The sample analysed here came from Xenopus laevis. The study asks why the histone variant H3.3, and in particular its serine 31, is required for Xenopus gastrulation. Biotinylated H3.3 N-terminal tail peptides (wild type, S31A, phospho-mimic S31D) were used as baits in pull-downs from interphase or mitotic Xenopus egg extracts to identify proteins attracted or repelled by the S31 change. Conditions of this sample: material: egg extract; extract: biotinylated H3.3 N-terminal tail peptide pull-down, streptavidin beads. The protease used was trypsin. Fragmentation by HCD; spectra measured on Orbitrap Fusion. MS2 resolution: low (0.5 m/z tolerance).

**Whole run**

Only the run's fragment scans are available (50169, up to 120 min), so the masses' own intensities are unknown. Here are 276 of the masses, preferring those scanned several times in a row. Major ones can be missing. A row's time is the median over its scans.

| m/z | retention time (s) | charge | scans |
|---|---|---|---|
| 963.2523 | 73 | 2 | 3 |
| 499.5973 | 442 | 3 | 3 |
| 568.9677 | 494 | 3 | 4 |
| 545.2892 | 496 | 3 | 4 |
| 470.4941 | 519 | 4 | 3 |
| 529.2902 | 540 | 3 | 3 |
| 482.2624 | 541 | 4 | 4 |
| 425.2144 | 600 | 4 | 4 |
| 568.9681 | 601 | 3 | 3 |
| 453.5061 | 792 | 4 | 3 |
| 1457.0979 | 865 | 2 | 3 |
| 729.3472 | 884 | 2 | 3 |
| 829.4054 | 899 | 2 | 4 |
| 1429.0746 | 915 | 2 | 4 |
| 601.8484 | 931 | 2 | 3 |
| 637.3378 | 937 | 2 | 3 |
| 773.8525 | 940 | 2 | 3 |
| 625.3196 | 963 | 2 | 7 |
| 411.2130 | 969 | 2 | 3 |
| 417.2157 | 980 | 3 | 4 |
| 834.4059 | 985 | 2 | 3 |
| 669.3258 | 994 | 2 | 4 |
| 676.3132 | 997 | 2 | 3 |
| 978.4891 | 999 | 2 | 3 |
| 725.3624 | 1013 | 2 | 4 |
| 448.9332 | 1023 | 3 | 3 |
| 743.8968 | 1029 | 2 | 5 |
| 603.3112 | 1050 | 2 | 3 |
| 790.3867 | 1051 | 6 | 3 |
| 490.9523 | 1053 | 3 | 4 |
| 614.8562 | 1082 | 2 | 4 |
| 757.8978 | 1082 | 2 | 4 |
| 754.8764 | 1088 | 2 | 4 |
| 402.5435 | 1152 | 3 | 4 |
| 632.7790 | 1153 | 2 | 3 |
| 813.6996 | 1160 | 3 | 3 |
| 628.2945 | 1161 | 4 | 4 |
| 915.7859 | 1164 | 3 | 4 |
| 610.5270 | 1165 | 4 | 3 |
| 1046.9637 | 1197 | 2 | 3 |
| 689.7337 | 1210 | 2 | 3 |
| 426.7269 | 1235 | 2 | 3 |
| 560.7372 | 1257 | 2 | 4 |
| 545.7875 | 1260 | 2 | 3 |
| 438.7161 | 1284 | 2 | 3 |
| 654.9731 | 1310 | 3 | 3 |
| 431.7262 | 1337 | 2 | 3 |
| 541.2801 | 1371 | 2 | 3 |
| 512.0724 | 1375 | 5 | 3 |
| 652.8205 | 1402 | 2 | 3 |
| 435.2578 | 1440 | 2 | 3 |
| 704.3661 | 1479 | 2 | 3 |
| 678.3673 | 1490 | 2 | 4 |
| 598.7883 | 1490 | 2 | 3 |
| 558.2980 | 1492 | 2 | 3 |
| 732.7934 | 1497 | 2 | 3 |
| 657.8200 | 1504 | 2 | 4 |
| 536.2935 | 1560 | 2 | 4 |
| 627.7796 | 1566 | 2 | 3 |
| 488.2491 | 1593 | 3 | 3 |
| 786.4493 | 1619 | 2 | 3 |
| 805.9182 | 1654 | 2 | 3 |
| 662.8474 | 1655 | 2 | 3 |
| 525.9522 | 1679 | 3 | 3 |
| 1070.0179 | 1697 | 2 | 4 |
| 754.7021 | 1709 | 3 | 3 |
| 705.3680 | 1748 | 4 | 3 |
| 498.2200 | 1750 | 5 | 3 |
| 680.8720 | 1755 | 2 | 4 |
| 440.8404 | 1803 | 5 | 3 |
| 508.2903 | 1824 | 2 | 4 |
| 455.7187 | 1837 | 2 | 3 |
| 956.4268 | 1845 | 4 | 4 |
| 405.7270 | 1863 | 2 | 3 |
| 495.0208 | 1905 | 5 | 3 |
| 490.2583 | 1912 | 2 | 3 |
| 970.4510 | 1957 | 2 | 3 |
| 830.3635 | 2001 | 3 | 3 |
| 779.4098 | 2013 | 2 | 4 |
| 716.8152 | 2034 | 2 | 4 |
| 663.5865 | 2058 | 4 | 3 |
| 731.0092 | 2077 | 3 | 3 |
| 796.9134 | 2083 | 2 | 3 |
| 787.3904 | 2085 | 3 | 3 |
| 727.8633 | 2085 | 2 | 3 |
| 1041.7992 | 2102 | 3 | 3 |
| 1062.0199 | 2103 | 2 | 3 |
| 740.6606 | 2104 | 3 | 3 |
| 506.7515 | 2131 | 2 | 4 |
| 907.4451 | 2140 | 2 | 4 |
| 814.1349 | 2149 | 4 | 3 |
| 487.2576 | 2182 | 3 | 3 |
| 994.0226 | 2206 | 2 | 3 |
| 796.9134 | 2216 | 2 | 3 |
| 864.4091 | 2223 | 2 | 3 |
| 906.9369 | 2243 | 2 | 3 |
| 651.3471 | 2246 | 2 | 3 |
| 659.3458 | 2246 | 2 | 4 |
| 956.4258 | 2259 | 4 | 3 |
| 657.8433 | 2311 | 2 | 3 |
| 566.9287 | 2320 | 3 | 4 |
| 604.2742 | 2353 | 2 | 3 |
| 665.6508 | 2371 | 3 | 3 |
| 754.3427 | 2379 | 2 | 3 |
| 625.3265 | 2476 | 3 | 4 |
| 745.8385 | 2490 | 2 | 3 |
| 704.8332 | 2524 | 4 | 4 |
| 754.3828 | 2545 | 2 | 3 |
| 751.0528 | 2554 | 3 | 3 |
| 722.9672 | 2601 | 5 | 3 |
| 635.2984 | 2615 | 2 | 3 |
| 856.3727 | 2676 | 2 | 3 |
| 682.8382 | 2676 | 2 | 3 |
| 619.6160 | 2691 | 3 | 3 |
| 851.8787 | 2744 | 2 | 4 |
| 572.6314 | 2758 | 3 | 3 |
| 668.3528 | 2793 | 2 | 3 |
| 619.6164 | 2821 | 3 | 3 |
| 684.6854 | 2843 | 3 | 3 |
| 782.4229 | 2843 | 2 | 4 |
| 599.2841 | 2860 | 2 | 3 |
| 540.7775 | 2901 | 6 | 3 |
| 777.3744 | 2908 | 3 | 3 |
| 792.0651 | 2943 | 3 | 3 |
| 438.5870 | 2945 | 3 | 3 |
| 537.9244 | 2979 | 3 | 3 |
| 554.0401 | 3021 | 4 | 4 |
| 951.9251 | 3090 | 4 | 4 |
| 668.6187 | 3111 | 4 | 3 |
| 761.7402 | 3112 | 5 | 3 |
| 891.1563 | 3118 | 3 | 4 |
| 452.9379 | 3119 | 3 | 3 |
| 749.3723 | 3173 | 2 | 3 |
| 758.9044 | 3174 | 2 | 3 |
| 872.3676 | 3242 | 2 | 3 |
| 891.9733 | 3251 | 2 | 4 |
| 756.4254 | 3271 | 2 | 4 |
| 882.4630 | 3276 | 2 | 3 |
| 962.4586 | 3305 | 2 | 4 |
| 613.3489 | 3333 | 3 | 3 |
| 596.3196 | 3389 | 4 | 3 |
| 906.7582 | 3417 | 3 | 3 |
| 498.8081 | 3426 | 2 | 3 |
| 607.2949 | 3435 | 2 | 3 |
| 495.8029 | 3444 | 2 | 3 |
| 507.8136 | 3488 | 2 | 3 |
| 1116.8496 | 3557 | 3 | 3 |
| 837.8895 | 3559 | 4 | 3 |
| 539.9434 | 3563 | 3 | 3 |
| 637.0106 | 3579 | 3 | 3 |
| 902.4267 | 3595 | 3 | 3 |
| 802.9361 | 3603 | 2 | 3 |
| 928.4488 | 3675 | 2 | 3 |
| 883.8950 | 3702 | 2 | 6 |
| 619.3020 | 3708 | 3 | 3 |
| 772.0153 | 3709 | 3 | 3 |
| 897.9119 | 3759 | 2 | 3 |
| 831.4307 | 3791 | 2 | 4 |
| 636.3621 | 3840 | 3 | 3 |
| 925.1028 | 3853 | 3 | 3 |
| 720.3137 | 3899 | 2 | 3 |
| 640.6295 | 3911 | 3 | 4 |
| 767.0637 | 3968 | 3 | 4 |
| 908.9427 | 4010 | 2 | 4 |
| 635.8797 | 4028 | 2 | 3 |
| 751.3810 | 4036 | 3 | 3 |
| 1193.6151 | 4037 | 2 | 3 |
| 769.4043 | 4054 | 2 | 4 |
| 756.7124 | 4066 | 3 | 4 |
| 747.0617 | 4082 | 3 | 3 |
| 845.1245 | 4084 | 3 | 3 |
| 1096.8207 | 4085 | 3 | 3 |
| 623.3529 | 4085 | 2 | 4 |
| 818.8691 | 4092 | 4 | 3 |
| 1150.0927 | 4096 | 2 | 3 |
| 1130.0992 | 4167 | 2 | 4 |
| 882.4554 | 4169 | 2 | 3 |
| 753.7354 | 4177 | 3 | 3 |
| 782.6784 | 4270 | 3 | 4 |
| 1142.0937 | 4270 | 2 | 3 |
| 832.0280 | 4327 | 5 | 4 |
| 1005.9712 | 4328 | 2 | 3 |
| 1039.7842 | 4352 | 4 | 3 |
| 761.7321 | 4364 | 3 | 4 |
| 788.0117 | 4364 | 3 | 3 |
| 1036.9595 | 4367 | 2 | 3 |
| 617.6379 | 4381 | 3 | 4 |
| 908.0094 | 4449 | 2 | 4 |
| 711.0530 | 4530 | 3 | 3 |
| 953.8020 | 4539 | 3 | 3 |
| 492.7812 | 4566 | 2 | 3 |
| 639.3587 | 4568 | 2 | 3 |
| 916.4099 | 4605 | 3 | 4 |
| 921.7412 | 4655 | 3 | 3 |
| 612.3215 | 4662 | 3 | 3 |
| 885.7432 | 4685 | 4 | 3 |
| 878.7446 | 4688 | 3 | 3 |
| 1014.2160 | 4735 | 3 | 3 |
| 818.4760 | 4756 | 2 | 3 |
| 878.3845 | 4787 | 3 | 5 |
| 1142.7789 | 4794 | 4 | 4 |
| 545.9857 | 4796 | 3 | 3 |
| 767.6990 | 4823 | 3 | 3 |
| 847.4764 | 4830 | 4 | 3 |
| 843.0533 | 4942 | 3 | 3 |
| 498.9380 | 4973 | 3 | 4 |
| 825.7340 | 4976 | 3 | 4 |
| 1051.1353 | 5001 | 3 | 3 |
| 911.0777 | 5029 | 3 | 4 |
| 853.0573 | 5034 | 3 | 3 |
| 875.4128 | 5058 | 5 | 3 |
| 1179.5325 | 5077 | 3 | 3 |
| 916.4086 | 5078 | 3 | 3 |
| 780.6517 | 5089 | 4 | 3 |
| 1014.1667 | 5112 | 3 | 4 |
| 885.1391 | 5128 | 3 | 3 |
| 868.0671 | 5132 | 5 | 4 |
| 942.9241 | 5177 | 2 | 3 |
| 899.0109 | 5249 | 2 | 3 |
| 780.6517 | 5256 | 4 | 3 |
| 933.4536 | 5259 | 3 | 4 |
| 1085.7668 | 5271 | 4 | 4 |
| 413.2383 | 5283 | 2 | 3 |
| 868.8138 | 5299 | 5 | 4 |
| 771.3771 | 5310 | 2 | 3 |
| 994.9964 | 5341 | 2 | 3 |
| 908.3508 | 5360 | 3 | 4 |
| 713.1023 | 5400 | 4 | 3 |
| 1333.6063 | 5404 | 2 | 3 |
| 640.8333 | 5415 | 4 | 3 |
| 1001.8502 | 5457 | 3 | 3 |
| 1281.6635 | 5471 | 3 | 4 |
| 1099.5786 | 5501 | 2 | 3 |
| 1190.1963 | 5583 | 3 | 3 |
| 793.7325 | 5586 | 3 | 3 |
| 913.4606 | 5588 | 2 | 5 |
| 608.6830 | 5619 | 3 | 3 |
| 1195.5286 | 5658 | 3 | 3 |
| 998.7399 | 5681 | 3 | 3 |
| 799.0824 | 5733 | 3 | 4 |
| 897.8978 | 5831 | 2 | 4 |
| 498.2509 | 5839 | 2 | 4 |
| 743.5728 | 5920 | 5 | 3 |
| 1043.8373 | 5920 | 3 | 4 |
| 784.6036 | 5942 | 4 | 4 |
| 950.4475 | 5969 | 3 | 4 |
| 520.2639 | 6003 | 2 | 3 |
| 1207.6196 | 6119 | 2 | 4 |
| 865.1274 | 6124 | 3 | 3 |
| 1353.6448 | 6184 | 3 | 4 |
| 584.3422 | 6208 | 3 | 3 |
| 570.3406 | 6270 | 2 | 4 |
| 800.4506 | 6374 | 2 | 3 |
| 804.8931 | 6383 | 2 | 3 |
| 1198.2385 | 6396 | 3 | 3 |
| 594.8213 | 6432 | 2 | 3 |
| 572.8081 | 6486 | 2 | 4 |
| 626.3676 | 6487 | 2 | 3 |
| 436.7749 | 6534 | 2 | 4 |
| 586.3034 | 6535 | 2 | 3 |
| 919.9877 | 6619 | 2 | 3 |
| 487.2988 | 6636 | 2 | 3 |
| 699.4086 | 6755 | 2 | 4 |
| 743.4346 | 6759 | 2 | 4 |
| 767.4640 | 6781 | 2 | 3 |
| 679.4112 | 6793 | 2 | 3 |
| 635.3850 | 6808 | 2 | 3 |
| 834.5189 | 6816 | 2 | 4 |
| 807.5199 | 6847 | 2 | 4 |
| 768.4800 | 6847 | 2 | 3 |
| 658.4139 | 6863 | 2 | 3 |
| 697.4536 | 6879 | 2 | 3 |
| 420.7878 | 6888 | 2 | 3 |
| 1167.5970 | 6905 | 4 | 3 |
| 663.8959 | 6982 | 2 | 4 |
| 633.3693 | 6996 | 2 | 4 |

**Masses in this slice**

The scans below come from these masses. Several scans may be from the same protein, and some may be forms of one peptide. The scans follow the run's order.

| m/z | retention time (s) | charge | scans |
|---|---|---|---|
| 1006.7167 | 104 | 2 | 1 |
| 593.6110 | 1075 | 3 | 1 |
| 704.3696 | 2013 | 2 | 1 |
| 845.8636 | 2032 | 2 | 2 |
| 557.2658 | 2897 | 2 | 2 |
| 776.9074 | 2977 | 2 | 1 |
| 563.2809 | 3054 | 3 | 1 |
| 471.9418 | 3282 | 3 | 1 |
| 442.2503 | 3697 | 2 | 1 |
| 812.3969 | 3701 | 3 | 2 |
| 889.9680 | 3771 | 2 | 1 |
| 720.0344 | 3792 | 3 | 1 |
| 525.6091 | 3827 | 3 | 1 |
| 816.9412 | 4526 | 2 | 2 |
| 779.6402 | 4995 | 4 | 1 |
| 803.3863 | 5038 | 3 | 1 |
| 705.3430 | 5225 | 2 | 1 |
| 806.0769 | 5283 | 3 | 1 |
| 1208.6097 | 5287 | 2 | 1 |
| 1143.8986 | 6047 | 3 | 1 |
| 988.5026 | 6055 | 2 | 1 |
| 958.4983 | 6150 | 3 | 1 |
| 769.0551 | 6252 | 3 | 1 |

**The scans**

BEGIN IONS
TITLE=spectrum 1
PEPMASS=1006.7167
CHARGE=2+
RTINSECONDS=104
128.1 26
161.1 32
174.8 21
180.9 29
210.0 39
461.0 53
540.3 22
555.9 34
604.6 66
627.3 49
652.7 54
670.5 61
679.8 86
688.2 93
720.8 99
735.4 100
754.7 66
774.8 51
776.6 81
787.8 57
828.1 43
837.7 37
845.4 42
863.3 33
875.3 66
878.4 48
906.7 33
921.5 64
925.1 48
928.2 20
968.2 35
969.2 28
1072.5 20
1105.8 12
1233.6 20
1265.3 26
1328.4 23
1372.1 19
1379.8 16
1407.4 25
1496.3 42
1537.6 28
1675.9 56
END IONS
First choice: no peptide assigned

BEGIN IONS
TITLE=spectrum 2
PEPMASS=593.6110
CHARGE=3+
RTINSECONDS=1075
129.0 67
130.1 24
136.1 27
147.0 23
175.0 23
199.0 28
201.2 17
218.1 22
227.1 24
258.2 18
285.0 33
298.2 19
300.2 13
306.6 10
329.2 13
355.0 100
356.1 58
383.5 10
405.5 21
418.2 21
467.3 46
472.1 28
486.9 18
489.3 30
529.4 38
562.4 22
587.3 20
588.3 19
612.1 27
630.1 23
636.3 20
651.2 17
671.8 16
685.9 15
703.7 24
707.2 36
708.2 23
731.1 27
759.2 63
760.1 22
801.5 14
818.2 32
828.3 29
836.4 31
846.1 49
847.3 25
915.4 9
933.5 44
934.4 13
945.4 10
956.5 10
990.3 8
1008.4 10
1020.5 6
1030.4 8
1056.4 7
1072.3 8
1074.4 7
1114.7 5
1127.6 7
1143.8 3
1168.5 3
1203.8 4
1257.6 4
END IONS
First choice: READGTESPEAFAAEAK
Posterior probability: 0.99
Peak identities:
y1	147.0
y2	218.1
y4	418.2
y5	489.3
y6	636.3
y7	707.2
y8	836.4
y9	933.5
y9^2+	467.3
y10	1020.5
b5	529.4
b6	630.1
b7	759.2
b8	846.1
b10	1072.3
b6-H2O	612.1
b8-H2O	828.3
a2	258.2
a1 or y1-H2O	129.0
a3 or y3-H2O	329.2
b4 or b9^2+	472.1
b7 M+1	760.1
b8 M+1	847.3
y9 M+1	934.4

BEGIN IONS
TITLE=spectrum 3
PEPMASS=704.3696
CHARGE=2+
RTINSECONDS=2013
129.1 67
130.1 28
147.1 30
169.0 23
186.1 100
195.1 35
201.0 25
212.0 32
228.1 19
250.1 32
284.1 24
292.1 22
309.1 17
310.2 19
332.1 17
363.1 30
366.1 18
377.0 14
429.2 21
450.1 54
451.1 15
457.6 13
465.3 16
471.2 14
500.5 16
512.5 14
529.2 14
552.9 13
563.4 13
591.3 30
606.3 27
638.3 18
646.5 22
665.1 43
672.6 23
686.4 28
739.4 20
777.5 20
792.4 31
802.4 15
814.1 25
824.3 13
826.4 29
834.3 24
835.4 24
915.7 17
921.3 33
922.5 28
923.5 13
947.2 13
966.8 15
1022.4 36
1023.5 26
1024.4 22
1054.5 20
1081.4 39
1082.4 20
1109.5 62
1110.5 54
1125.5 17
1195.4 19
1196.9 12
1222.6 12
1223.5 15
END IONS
First choice: ANISTSGTLLSESK
Posterior probability: 0.99
Peak identities:
y1	147.1
y3	363.1
y4	450.1
y5	563.4
y7	777.5
y8	834.3
y9	921.3
y10	1022.4
y11	1109.5
y12	1222.6
b2	186.1
y1-H2O	129.1
b2-NH3	169.0
y4 M+1	451.1
y10 M+1	1023.5
y11 M+1	1110.5

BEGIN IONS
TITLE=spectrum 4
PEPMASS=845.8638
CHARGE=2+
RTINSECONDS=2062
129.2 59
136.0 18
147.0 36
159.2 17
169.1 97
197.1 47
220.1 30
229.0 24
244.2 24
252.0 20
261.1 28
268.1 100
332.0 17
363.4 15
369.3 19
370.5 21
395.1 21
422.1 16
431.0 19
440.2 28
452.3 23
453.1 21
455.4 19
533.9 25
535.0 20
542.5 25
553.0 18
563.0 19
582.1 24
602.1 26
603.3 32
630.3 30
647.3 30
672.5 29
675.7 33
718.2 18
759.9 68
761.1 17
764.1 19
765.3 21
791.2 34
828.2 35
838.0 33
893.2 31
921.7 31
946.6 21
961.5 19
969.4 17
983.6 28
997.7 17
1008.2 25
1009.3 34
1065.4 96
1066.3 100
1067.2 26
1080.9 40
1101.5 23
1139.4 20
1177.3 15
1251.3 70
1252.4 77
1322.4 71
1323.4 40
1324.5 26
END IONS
First choice: ATPVAWGDEDDDSAGGK
Posterior probability: 0.99
Peak identities:
y1	147.0
y3	261.1
y4	332.0
y8	764.1
y9	893.2
y10	1008.2
y11	1065.4
y12	1251.3
y13	1322.4
y15^2+	759.9
b5	440.2
b3-H2O	252.0
b5-H2O	422.1
b11-H2O	1139.4
y13 M+1	1323.4

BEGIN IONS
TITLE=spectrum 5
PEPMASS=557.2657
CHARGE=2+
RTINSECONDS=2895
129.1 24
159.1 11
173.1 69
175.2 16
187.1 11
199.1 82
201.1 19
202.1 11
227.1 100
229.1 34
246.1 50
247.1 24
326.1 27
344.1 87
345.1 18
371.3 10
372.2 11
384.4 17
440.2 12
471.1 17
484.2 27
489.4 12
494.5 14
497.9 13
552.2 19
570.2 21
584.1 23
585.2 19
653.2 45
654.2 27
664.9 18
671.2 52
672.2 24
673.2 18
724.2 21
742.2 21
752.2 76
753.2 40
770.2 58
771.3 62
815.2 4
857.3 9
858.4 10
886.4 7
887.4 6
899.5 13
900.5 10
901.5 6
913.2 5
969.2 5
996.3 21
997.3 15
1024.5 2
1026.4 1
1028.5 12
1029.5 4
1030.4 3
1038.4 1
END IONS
First choice: SLMDHSVPEV
Posterior probability: 0.99
Peak identities:
y2	247.1
y3	344.1
y8	913.2
y9	1026.4
b2	201.1
b5	584.1
b6	671.2
b7	770.2
b9	996.3
y3-H2O	326.1
b6-H2O	653.2
b7-H2O	752.2
a2	173.1
b6 M+1	672.2
b7-H2O M+1	753.2
b9 M+1	997.3

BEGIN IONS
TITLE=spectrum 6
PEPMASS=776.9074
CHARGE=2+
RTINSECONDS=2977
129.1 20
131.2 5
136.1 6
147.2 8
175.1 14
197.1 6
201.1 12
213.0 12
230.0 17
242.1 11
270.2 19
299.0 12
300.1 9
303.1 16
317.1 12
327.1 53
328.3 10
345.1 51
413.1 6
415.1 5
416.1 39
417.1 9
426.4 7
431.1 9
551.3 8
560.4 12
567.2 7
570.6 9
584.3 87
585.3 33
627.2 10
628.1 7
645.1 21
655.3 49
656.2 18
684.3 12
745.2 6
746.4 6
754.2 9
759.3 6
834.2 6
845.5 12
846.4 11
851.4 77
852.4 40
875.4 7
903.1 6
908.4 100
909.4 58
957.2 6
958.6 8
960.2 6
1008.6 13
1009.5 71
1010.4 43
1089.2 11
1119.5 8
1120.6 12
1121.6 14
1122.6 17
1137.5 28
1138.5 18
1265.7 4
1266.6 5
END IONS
First choice: (ac)-ASSGAQTGPVAPALQR
Posterior probability: 0.99
Peak identities:
y1	175.1
y2	303.1
y5	584.3
y6	655.3
y8	851.4
y8^2+	426.4
y9	908.4
y10	1009.5
y13	1265.7
b2	201.1
b4	345.1
b7	645.1
y5-NH3	567.2
y11-H2O^2+	560.4
b3-H2O	270.2
b4-H2O	327.1
b7-H2O	627.2
b8-H2O	684.3
a4	317.1
b5 or y3	416.1
y11-NH3 or b13-NH3	1120.6
y11 or b13	1137.5
y5 M+1	585.3
y6 M+1	656.2
y8 M+1	852.4
y9 M+1	909.4
y10 M+1	1010.4

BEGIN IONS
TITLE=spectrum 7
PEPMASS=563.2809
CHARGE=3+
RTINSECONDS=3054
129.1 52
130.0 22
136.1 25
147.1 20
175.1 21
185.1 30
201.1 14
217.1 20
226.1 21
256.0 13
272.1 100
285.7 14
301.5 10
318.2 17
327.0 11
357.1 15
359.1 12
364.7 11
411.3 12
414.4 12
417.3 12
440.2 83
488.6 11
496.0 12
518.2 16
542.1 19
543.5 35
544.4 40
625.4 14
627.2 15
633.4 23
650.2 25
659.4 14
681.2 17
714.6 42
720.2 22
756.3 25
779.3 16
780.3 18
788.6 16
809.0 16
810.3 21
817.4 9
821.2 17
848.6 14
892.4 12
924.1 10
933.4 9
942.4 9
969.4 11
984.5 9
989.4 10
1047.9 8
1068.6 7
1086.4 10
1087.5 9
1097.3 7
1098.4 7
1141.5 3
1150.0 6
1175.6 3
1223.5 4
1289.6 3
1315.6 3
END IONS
First choice: SEIASNPPLEGSFSPR
Posterior probability: 0.99
Peak identities:
y1	175.1
y2	272.1
y3	359.1
y6	650.2
y7	779.3
y8	892.4
y9	989.4
y10	1086.4
y10^2+	543.5
b2	217.1
y10-H2O	1068.6
b7-H2O	681.2
y10 M+1	1087.5

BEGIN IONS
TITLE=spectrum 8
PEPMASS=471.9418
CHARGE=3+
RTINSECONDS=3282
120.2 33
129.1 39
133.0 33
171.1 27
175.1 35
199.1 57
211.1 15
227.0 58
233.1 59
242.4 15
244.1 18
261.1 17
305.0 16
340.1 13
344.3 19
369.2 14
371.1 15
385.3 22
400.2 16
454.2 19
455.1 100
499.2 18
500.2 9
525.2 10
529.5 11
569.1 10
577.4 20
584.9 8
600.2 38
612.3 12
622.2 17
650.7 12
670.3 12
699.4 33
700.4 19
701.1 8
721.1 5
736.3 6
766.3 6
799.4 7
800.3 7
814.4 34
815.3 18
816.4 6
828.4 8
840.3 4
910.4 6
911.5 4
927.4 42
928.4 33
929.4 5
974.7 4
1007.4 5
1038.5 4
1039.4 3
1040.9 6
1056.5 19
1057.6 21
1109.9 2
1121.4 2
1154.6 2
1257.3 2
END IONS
First choice: IFPELDVTVRPK
Posterior probability: 0.99
Peak identities:
y2	244.1
y3	400.2
y4	499.2
y6	699.4
y8	927.4
y9	1056.5
y10^2+	577.4
y10^3+	385.3
y11^2+	650.7
b2	261.1
y1-H2O	129.1
y2-NH3	227.0
y8-NH3	910.4
y9-H2O	1038.5
b3-H2O	340.1
a2	233.1
b5 or y5	600.2
y7 or b7	814.4
y6 M+1	700.4

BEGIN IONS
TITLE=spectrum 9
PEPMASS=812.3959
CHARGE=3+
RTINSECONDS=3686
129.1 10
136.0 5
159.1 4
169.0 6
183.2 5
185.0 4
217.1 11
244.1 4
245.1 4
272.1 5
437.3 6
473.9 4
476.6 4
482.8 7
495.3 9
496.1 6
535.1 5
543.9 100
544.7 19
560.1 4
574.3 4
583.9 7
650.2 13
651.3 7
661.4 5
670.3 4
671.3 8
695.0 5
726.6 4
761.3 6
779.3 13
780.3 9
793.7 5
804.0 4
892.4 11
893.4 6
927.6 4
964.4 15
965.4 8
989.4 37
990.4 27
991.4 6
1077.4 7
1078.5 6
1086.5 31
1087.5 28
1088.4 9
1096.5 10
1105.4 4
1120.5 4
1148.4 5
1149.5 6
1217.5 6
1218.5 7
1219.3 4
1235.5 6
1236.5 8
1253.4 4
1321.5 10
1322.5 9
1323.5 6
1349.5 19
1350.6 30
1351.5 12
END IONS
Against scan 7, the neutral mass is about 747.34 Da heavier. Shared peaks include that scan's y2, y6, y7, y8, y9, y10 and y10^2+. Moved by the same mass: that scan's b2 to 964.4 (b8 here).
First choice: LMESMRSEIASNPPLEGSFSPR
Posterior probability: 0.99
Peak identities:
y2	272.1
y6	650.2
y7	779.3
y8	892.4
y9	989.4
y9^2+	495.3
y10	1086.5
y10^2+	543.9
y20^2+	1096.5
b8	964.4
b8^2+	482.8
b9	1077.4
b10	1148.4
b11	1235.5
b12	1349.5
y7-H2O	761.3
b11-H2O	1217.5
b11-NH3	1218.5
a2	217.1
a10	1120.5
a12	1321.5
y6 M+1	651.3
y7 M+1	780.3
y9 M+1	990.4
b9 M+1	1078.5
b11-NH3 M+1	1219.3

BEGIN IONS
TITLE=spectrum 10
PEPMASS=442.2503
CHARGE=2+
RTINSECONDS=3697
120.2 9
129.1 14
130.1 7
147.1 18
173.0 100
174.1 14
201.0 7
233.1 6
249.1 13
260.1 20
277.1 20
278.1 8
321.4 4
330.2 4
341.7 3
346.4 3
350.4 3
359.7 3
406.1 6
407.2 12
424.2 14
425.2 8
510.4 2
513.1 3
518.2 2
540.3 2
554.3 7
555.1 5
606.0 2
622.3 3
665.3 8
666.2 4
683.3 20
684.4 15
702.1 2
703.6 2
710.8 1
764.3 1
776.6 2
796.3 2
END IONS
First choice: SIEFFLK
Posterior probability: 0.99
Peak identities:
y1	147.1
y2	260.1
y3	407.2
y4	554.3
y5	683.3
b2	201.0
b3	330.2
y1-H2O	129.1
y5-H2O	665.3
a2	173.0

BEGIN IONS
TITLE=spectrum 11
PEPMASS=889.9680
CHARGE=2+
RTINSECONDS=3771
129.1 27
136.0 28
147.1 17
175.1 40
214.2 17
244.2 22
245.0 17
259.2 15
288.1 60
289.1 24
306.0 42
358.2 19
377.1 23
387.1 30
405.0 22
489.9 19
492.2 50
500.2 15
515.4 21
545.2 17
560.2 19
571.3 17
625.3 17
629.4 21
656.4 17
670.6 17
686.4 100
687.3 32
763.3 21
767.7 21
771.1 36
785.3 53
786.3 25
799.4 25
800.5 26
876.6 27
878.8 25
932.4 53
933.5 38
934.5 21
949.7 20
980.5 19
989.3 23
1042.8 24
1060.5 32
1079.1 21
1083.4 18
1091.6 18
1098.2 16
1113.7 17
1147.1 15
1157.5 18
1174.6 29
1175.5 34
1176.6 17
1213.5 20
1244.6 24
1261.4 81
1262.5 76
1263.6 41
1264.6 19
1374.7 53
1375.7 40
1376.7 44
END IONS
First choice: SSMVLSNQFVGNQVIR
Posterior probability: 0.99
Peak identities:
y2	288.1
y4	515.4
y5	629.4
y6	686.4
y7	785.3
y8	932.4
y9	1060.5
y10	1174.6
y11	1261.4
y12	1374.7
b3	306.0
b4	405.0
y10-NH3	1157.5
y11-NH3	1244.6
b5-H2O	500.2
a2	147.1
a4	377.1
y1 or b2	175.1
y3 or b4-H2O	387.1
y6 M+1	687.3
y7 M+1	786.3
y8 M+1	933.5
y11 M+1	1262.5
y12 M+1	1375.7

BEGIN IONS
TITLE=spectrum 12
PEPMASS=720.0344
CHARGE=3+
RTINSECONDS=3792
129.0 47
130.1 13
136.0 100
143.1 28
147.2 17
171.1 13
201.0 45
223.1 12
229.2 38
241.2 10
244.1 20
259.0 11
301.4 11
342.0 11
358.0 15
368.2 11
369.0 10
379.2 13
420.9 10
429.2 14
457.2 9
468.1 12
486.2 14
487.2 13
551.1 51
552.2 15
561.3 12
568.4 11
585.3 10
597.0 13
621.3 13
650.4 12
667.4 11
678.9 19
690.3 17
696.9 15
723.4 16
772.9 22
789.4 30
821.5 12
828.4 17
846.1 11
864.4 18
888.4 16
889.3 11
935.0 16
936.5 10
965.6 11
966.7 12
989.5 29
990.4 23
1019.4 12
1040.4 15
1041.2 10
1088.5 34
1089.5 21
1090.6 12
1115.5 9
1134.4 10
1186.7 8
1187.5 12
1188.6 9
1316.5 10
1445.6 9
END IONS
First choice: VEEQQVEEVVTVVEEKER
Posterior probability: 0.99
Peak identities:
y4	561.3
y5	690.3
y6	789.4
y7	888.4
y8	989.5
y9	1088.5
y10	1187.5
y11	1316.5
y12	1445.6
y12^2+	723.4
y13^2+	772.9
y16^2+	965.6
b2	229.2
b4	486.2
b15^2+	864.4
b4-H2O	468.1
a2	201.0
b10^2+ or y10-H2O^2+	585.3
y7 M+1	889.3
y9 M+1	1089.5
y10 M+1	1188.6

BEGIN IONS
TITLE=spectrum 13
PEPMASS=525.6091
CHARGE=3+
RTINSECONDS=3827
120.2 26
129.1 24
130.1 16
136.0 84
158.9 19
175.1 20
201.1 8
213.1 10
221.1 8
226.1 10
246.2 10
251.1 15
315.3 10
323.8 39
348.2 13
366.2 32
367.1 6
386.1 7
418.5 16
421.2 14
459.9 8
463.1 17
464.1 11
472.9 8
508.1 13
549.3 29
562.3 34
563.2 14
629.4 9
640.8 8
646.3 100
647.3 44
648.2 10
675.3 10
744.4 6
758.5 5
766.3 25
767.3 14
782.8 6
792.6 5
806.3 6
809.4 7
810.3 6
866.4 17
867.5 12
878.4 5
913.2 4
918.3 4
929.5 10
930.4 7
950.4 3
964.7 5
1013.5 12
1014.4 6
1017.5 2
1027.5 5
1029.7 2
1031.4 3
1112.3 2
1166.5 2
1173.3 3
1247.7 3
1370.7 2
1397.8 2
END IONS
First choice: HLDPVFGYPQFVR
Posterior probability: 0.99
Peak identities:
y1	175.1
y3	421.2
y4	549.3
y5	646.3
y5^2+	323.8
y6	809.4
y7	866.4
y8	1013.5
b2	251.1
b3	366.2
b4	463.1
b5	562.3
b7	766.3
b8	929.5
y5-NH3	629.4
b3-H2O	348.2
imm F	120.2
imm Y	136.0
b3 M+1	367.1
b5 M+1	563.2
y5 M+1	647.3
b7 M+1	767.3
y7 M+1	867.5
b8 M+1	930.4
y8 M+1	1014.4

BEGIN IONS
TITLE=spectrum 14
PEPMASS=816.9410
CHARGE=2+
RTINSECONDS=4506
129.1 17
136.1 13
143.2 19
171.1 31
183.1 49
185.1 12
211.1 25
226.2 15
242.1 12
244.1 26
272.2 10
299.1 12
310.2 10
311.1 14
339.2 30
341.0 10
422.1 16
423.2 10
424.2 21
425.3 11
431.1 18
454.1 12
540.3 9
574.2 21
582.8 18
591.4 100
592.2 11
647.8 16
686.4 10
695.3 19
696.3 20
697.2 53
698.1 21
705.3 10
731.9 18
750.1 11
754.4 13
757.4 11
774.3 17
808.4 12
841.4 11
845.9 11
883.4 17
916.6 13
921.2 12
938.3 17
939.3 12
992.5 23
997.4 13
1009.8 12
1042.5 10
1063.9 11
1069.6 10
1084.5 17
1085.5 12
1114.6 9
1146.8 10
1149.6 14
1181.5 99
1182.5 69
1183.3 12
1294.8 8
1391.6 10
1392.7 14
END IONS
First choice: GLAPLPSNWPENLPK
Posterior probability: 0.99
Peak identities:
y2	244.1
y6	697.2
y7	883.4
y8	997.4
y9	1084.5
y10	1181.5
y10^2+	591.4
y11^2+	647.8
y12	1391.6
y13^2+	731.9
b2	171.1
b3	242.1
b4	339.2
y1-H2O	129.1
y2-H2O	226.2
a2	143.2
a4	311.1
a5	424.2
y6 M+1	698.1
y9 M+1	1085.5
y10 M+1	1182.5

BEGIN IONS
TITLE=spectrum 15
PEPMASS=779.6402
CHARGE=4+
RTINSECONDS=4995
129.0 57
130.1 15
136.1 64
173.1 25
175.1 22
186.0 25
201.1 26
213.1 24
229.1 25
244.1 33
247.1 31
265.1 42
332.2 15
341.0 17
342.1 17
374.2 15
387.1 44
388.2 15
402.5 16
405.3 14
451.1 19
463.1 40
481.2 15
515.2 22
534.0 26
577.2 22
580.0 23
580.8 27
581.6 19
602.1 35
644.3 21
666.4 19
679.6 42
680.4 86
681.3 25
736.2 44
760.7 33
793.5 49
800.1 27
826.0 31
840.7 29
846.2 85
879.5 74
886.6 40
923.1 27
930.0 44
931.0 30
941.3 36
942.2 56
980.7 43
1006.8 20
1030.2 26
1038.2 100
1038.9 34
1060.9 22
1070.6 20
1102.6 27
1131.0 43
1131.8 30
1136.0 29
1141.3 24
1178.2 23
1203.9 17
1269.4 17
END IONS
First choice: EYGMVYLGKDTSGENIAESLVAEGLASRR
Posterior probability: 0.99
Peak identities:
y1	175.1
y5	602.1
y12^2+	644.3
y14^2+	736.2
y15^2+	793.5
y17^2+	886.6
y18^2+	930.0
y19^2+	980.7
y20^2+	1038.2
y22^2+	1131.0
y24^3+	846.2
y26^3+	923.1
y27^3+	942.2
b4	481.2
b16^2+	879.5
y23-H2O^2+	1178.2
b3-H2O	332.2
b4-H2O	463.1
b20-H2O^2+	1070.6
a2	265.1
y11^2+ or b5	580.0
imm Y	136.1

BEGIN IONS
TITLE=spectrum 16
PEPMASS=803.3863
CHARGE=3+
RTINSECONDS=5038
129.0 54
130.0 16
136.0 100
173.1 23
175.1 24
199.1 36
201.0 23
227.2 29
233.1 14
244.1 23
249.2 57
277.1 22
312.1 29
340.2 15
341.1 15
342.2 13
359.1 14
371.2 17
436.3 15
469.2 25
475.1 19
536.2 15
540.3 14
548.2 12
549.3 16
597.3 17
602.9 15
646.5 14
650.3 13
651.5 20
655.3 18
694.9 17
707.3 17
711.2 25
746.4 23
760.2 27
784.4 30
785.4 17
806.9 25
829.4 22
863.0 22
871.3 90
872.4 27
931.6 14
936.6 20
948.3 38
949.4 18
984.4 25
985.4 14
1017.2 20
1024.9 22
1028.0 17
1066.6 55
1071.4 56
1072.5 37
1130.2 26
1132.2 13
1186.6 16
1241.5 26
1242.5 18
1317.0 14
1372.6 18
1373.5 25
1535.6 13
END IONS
First choice: LYPELEQYMGLSLSEDEVHR
Posterior probability: 0.99
Peak identities:
y1	175.1
y2	312.1
y4	540.3
y5	655.3
y6	784.4
y7	871.3
y7^2+	436.3
y8	984.4
y9	1071.4
y9^2+	536.2
y11	1241.5
y12	1372.6
y13	1535.6
y18^2+	1066.6
b2	277.1
a2	249.2
imm Y	136.0
y6 M+1	785.4
y7 M+1	872.4
y8 M+1	985.4
y9 M+1	1072.5
y11 M+1	1242.5

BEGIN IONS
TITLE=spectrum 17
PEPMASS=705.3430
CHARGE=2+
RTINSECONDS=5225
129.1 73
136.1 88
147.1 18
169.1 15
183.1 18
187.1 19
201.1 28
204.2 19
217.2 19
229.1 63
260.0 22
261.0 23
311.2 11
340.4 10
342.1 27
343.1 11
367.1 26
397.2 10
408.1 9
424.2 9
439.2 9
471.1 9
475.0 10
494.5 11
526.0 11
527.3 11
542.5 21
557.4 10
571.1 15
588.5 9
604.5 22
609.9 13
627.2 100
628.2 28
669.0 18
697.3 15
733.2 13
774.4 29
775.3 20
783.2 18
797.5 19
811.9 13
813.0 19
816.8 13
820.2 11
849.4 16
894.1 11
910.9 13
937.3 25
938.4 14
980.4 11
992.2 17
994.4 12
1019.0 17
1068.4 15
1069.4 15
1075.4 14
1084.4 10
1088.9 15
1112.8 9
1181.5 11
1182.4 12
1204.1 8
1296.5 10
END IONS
First choice: IDLMYFPYYGK
Posterior probability: 0.99
Peak identities:
y1	147.1
y2	204.2
y3	367.1
y5	627.2
y6	774.4
y7	937.3
y8	1068.4
y9	1181.5
y10	1296.5
b2	229.1
b3	342.1
b6	783.2
y1-H2O	129.1
a2	201.1
imm Y	136.1
y5 M+1	628.2
y7 M+1	938.4

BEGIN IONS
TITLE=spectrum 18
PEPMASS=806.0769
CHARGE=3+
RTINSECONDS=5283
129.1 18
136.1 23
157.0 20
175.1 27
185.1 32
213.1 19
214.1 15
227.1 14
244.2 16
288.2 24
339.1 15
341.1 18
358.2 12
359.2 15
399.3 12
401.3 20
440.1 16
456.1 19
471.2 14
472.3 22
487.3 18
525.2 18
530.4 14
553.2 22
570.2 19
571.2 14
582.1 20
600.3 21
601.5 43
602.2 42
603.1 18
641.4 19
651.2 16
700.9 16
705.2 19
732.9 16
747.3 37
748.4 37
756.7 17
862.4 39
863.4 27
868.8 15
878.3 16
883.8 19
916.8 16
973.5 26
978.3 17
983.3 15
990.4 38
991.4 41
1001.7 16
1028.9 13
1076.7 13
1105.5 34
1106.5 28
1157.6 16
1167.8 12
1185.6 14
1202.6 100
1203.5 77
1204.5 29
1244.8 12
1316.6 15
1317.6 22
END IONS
First choice: LADGNVTSVGSVNPDQDFQALLR
Posterior probability: 0.99
Peak identities:
y1	175.1
y2	288.2
y3	401.3
y4	472.3
y5	600.3
y6	747.3
y7	862.4
y8	990.4
y9	1105.5
y10	1202.6
y11	1316.6
b2	185.1
b5	471.2
b6	570.2
b4-H2O	339.1
a2 or y1-H2O	157.0
b6-NH3 or y9^2+	553.2
y7 M+1	863.4
y9 M+1	1106.5
y10 M+1	1203.5

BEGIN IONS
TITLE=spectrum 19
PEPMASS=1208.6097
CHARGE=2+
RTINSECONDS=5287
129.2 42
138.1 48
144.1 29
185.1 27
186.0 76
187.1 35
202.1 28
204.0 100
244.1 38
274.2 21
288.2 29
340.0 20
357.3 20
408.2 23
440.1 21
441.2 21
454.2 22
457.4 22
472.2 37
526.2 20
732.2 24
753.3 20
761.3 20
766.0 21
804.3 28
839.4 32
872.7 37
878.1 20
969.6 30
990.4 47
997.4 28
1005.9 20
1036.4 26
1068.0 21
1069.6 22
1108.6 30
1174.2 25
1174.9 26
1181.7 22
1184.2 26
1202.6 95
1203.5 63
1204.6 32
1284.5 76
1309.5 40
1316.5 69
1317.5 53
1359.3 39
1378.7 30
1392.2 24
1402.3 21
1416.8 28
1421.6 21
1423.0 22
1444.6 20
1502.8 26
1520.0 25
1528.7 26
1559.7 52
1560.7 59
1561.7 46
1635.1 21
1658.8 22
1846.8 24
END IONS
Same neutral mass as scan 18, at another charge and at about the same time. Recurring here: scan 18's b2, y2, y4, y8, y10 and y11.
First choice: LADGNVTSVGSVNPDQDFQALLR
Posterior probability: 0.99
Peak identities:
y2	288.2
y4	472.2
y8	990.4
y10	1202.6
y11	1316.5
y13	1502.8
y14	1559.7
y15	1658.8
y17	1846.8
b2	185.1
b4-NH3	340.0
b9-H2O	839.4
b5-NH3 or y4-H2O	454.2
y10 M+1	1203.5
y11 M+1	1317.5
y14 M+1	1560.7

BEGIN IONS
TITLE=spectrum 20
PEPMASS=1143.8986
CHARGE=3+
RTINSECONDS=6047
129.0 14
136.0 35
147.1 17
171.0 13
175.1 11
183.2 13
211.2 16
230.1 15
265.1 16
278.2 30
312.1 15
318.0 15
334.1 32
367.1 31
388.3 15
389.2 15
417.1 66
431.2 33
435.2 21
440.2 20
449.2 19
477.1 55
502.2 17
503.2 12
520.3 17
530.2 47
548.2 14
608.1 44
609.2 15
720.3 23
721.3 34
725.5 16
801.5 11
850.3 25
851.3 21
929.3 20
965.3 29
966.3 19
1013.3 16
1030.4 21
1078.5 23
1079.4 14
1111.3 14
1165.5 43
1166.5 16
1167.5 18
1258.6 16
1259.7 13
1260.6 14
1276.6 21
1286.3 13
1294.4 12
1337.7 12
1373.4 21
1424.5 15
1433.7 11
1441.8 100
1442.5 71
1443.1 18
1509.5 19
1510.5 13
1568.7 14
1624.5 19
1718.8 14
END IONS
First choice: VAYTIPITKPTSGFTVEDSEQSLDELMAQMK
Posterior probability: 0.99
Peak identities:
y1	147.1
y2	278.2
y4	477.1
y5	608.1
y6	721.3
y7	850.3
y8	965.3
y9	1078.5
y10	1165.5
y13	1509.5
y14	1624.5
y23^2+	1286.3
y25^3+	929.3
y26^2+	1441.8
b2	171.0
b3	334.1
b4	435.2
b5	548.2
y1-H2O	129.0
y11-NH3	1276.6
b4-H2O	417.1
b5-H2O	530.2
a5	520.3
imm Y	136.0
y5 M+1	609.2
y8 M+1	966.3
y10 M+1	1166.5
y13 M+1	1510.5

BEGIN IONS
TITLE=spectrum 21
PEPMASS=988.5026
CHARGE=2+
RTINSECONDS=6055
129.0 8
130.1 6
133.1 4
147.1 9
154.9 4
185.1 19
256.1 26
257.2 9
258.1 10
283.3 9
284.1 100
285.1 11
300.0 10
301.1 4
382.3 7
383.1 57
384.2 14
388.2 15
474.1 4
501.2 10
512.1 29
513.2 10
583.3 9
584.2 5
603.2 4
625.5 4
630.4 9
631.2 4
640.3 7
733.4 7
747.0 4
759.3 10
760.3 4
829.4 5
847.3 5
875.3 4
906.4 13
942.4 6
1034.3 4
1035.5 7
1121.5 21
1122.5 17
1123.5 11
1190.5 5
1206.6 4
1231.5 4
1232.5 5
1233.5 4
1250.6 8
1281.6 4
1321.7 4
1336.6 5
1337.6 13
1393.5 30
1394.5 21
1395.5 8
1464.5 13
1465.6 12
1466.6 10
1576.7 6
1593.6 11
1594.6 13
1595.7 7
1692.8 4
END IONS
First choice: (ac)-AAVVEAGSQSQFEELLQK
Posterior probability: 0.99
Peak identities:
y1	147.1
y3	388.2
y4	501.2
y5	630.4
y6	759.3
y7	906.4
y8	1034.3
y9	1121.5
y10^2+	625.5
y11	1336.6
y12	1393.5
y13	1464.5
y14	1593.6
y15	1692.8
b2	185.1
b3	284.1
b4	383.1
b5	512.1
b6	583.3
b7	640.3
b10	942.4
y1-H2O	129.0
y2-NH3	258.1
y10-H2O	1231.5
y10-NH3	1232.5
y14-NH3	1576.7
a3	256.1
b4 M+1	384.2
b5 M+1	513.2
y6 M+1	760.3
y9 M+1	1122.5
y10-NH3 M+1	1233.5
y12 M+1	1394.5
y13 M+1	1465.6

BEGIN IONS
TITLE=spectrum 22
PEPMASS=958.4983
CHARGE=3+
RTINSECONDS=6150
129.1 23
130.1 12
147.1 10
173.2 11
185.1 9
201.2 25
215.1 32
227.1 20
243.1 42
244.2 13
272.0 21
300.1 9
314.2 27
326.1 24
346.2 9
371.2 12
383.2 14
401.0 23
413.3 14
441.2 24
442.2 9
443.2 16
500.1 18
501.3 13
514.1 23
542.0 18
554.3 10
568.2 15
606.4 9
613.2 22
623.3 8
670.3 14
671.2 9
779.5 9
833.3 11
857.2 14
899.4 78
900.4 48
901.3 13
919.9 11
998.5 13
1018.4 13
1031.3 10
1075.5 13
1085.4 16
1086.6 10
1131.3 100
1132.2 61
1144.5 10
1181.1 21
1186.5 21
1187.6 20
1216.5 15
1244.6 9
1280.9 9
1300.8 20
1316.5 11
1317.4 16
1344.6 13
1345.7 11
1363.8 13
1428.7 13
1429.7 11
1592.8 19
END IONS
First choice: LEAEAVPEVSEKYEITSVPTFLFFK
Posterior probability: 0.99
Peak identities:
y1	147.1
y3	441.2
y4	554.3
y7	899.4
y8	998.5
y10	1186.5
y12	1428.7
y17^2+	1018.4
y19^2+	1131.3
y20^2+	1181.1
y22^2+	1280.9
y23^2+	1316.5
b2	243.1
b3	314.2
b4	443.2
b5	514.1
b6	613.2
y1-H2O	129.1
a2	215.1
y3 M+1	442.2
y7 M+1	900.4
y12 M+1	1429.7

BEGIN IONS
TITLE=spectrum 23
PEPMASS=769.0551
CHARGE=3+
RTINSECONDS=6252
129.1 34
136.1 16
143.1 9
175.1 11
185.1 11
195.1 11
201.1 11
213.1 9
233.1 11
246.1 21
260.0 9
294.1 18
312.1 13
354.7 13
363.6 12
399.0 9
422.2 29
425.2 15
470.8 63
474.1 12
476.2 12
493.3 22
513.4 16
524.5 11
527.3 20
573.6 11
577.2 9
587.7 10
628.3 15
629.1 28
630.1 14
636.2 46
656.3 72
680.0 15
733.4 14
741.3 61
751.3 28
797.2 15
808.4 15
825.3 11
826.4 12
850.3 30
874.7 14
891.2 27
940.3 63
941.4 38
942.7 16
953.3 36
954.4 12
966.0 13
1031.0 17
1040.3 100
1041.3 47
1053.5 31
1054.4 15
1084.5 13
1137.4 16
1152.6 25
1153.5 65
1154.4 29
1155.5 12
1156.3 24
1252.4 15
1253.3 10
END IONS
First choice: GGLKEGSPVDLVLSCVDNFEAR
Posterior probability: 0.99
Peak identities:
y1	175.1
y2	246.1
y5	636.2
y6	751.3
y7	850.3
y8	953.3
y9	1040.3
y10	1153.5
y11	1252.4
y13^2+	741.3
b7	629.1
b8^2+	363.6
b9	825.3
b10	940.3
b10^2+	470.8
b11	1053.5
b11^2+	527.3
b12	1152.6
b19^2+	966.0
b9-NH3	808.4
b17-H2O^2+	826.4
y10^2+ or b12^2+	577.2
b7 M+1	630.1
b10 M+1	941.4
y8 M+1	954.4
y9 M+1	1041.3
b11 M+1	1054.4
y10 M+1	1154.4
y11 M+1	1253.3

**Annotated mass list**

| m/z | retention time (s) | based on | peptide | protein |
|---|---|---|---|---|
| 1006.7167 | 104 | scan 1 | not assigned | - |
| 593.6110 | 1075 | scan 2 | READGTESPEAFAAEAK | snd1.L |
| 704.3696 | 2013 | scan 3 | ANISTSGTLLSESK | cep192.L |
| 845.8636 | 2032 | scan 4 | ATPVAWGDEDDDSAGGK | Ribonuclease (Q6GNJ4) |
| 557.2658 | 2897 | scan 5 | SLMDHSVPEV | sdcbp.L |
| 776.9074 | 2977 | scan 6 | (ac)-ASSGAQTGPVAPALQR | snd1.L |
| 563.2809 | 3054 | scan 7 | SEIASNPPLEGSFSPR | snd1.L |
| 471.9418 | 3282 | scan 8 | IFPELDVTVRPK | Ribonuclease (Q6GNJ4) |
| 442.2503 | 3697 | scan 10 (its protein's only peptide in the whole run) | SIEFFLK | ercc6l.L (rests on one peptide) |
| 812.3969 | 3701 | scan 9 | LMESMRSEIASNPPLEGSFSPR | snd1.L |
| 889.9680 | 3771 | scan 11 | SSMVLSNQFVGNQVIR | xrcc5.L |
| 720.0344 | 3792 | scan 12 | VEEQQVEEVVTVVEEKER | a variant or close relative of snd1.L |
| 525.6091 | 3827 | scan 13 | HLDPVFGYPQFVR | Ribonuclease (Q6GNJ4) |
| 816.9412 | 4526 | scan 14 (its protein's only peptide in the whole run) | GLAPLPSNWPENLPK | Prostaglandin reductase 1 (A0A974I3R1) (rests on one peptide) |
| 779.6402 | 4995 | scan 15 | EYGMVYLGKDTSGENIAESLVAEGLASRR | a variant or close relative of snd1.L |
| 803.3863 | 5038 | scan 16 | LYPELEQYMGLSLSEDEVHR | sdcbp.L |
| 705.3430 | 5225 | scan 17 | IDLMYFPYYGK | atp1b3.L |
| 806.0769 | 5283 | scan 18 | LADGNVTSVGSVNPDQDFQALLR | xrcc5.L |
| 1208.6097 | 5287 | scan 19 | LADGNVTSVGSVNPDQDFQALLR | xrcc5.L |
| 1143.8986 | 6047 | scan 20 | VAYTIPITKPTSGFTVEDSEQSLDELMAQMK | uba5 |
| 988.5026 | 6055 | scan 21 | (ac)-AAVVEAGSQSQFEELLQK | LOC495269 protein (Q5XGR5) |
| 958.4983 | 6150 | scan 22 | LEAEAVPEVSEKYEITSVPTFLFFK | LOC495269 protein (Q5XGR5) |
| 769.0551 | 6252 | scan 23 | GGLKEGSPVDLVLSCVDNFEAR | uba5 |

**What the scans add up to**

- Scans 2, 6, 7, 9, 12 and 15: 6 peptides of Staphylococcal nuclease domain-containing protein (snd1.L, A0A8J0ULR2) or of its close relatives.
- Scans 4, 8 and 13: 3 peptides of Ribonuclease (LOC443655, Q6GNJ4). These scans cover residues 160-171, 227-239 and 253-269 of its 305 residues.
- Scans 5 and 16: 2 peptides of MGC81274 protein (sdcbp.L, Q66JA3). These scans cover residues 49-68 and 286-295 of its 295 residues.
- Scans 11, 18 and 19: 2 peptides of X-ray repair cross-complementing protein 5 (xrcc5.L, Q6DDS9). These scans cover residues 347-362 and 576-598 of its 726 residues.
- Scans 20 and 23: 2 peptides of Ubiquitin-like modifier-activating enzyme 5 (uba5, Q3KQ23). These scans cover residues 161-182 and 365-395 of its 397 residues.
- Scans 21 and 22: 2 peptides of LOC495269 protein (LOC495269, Q5XGR5). These scans cover residues 11-28 and 68-92 of its 335 residues.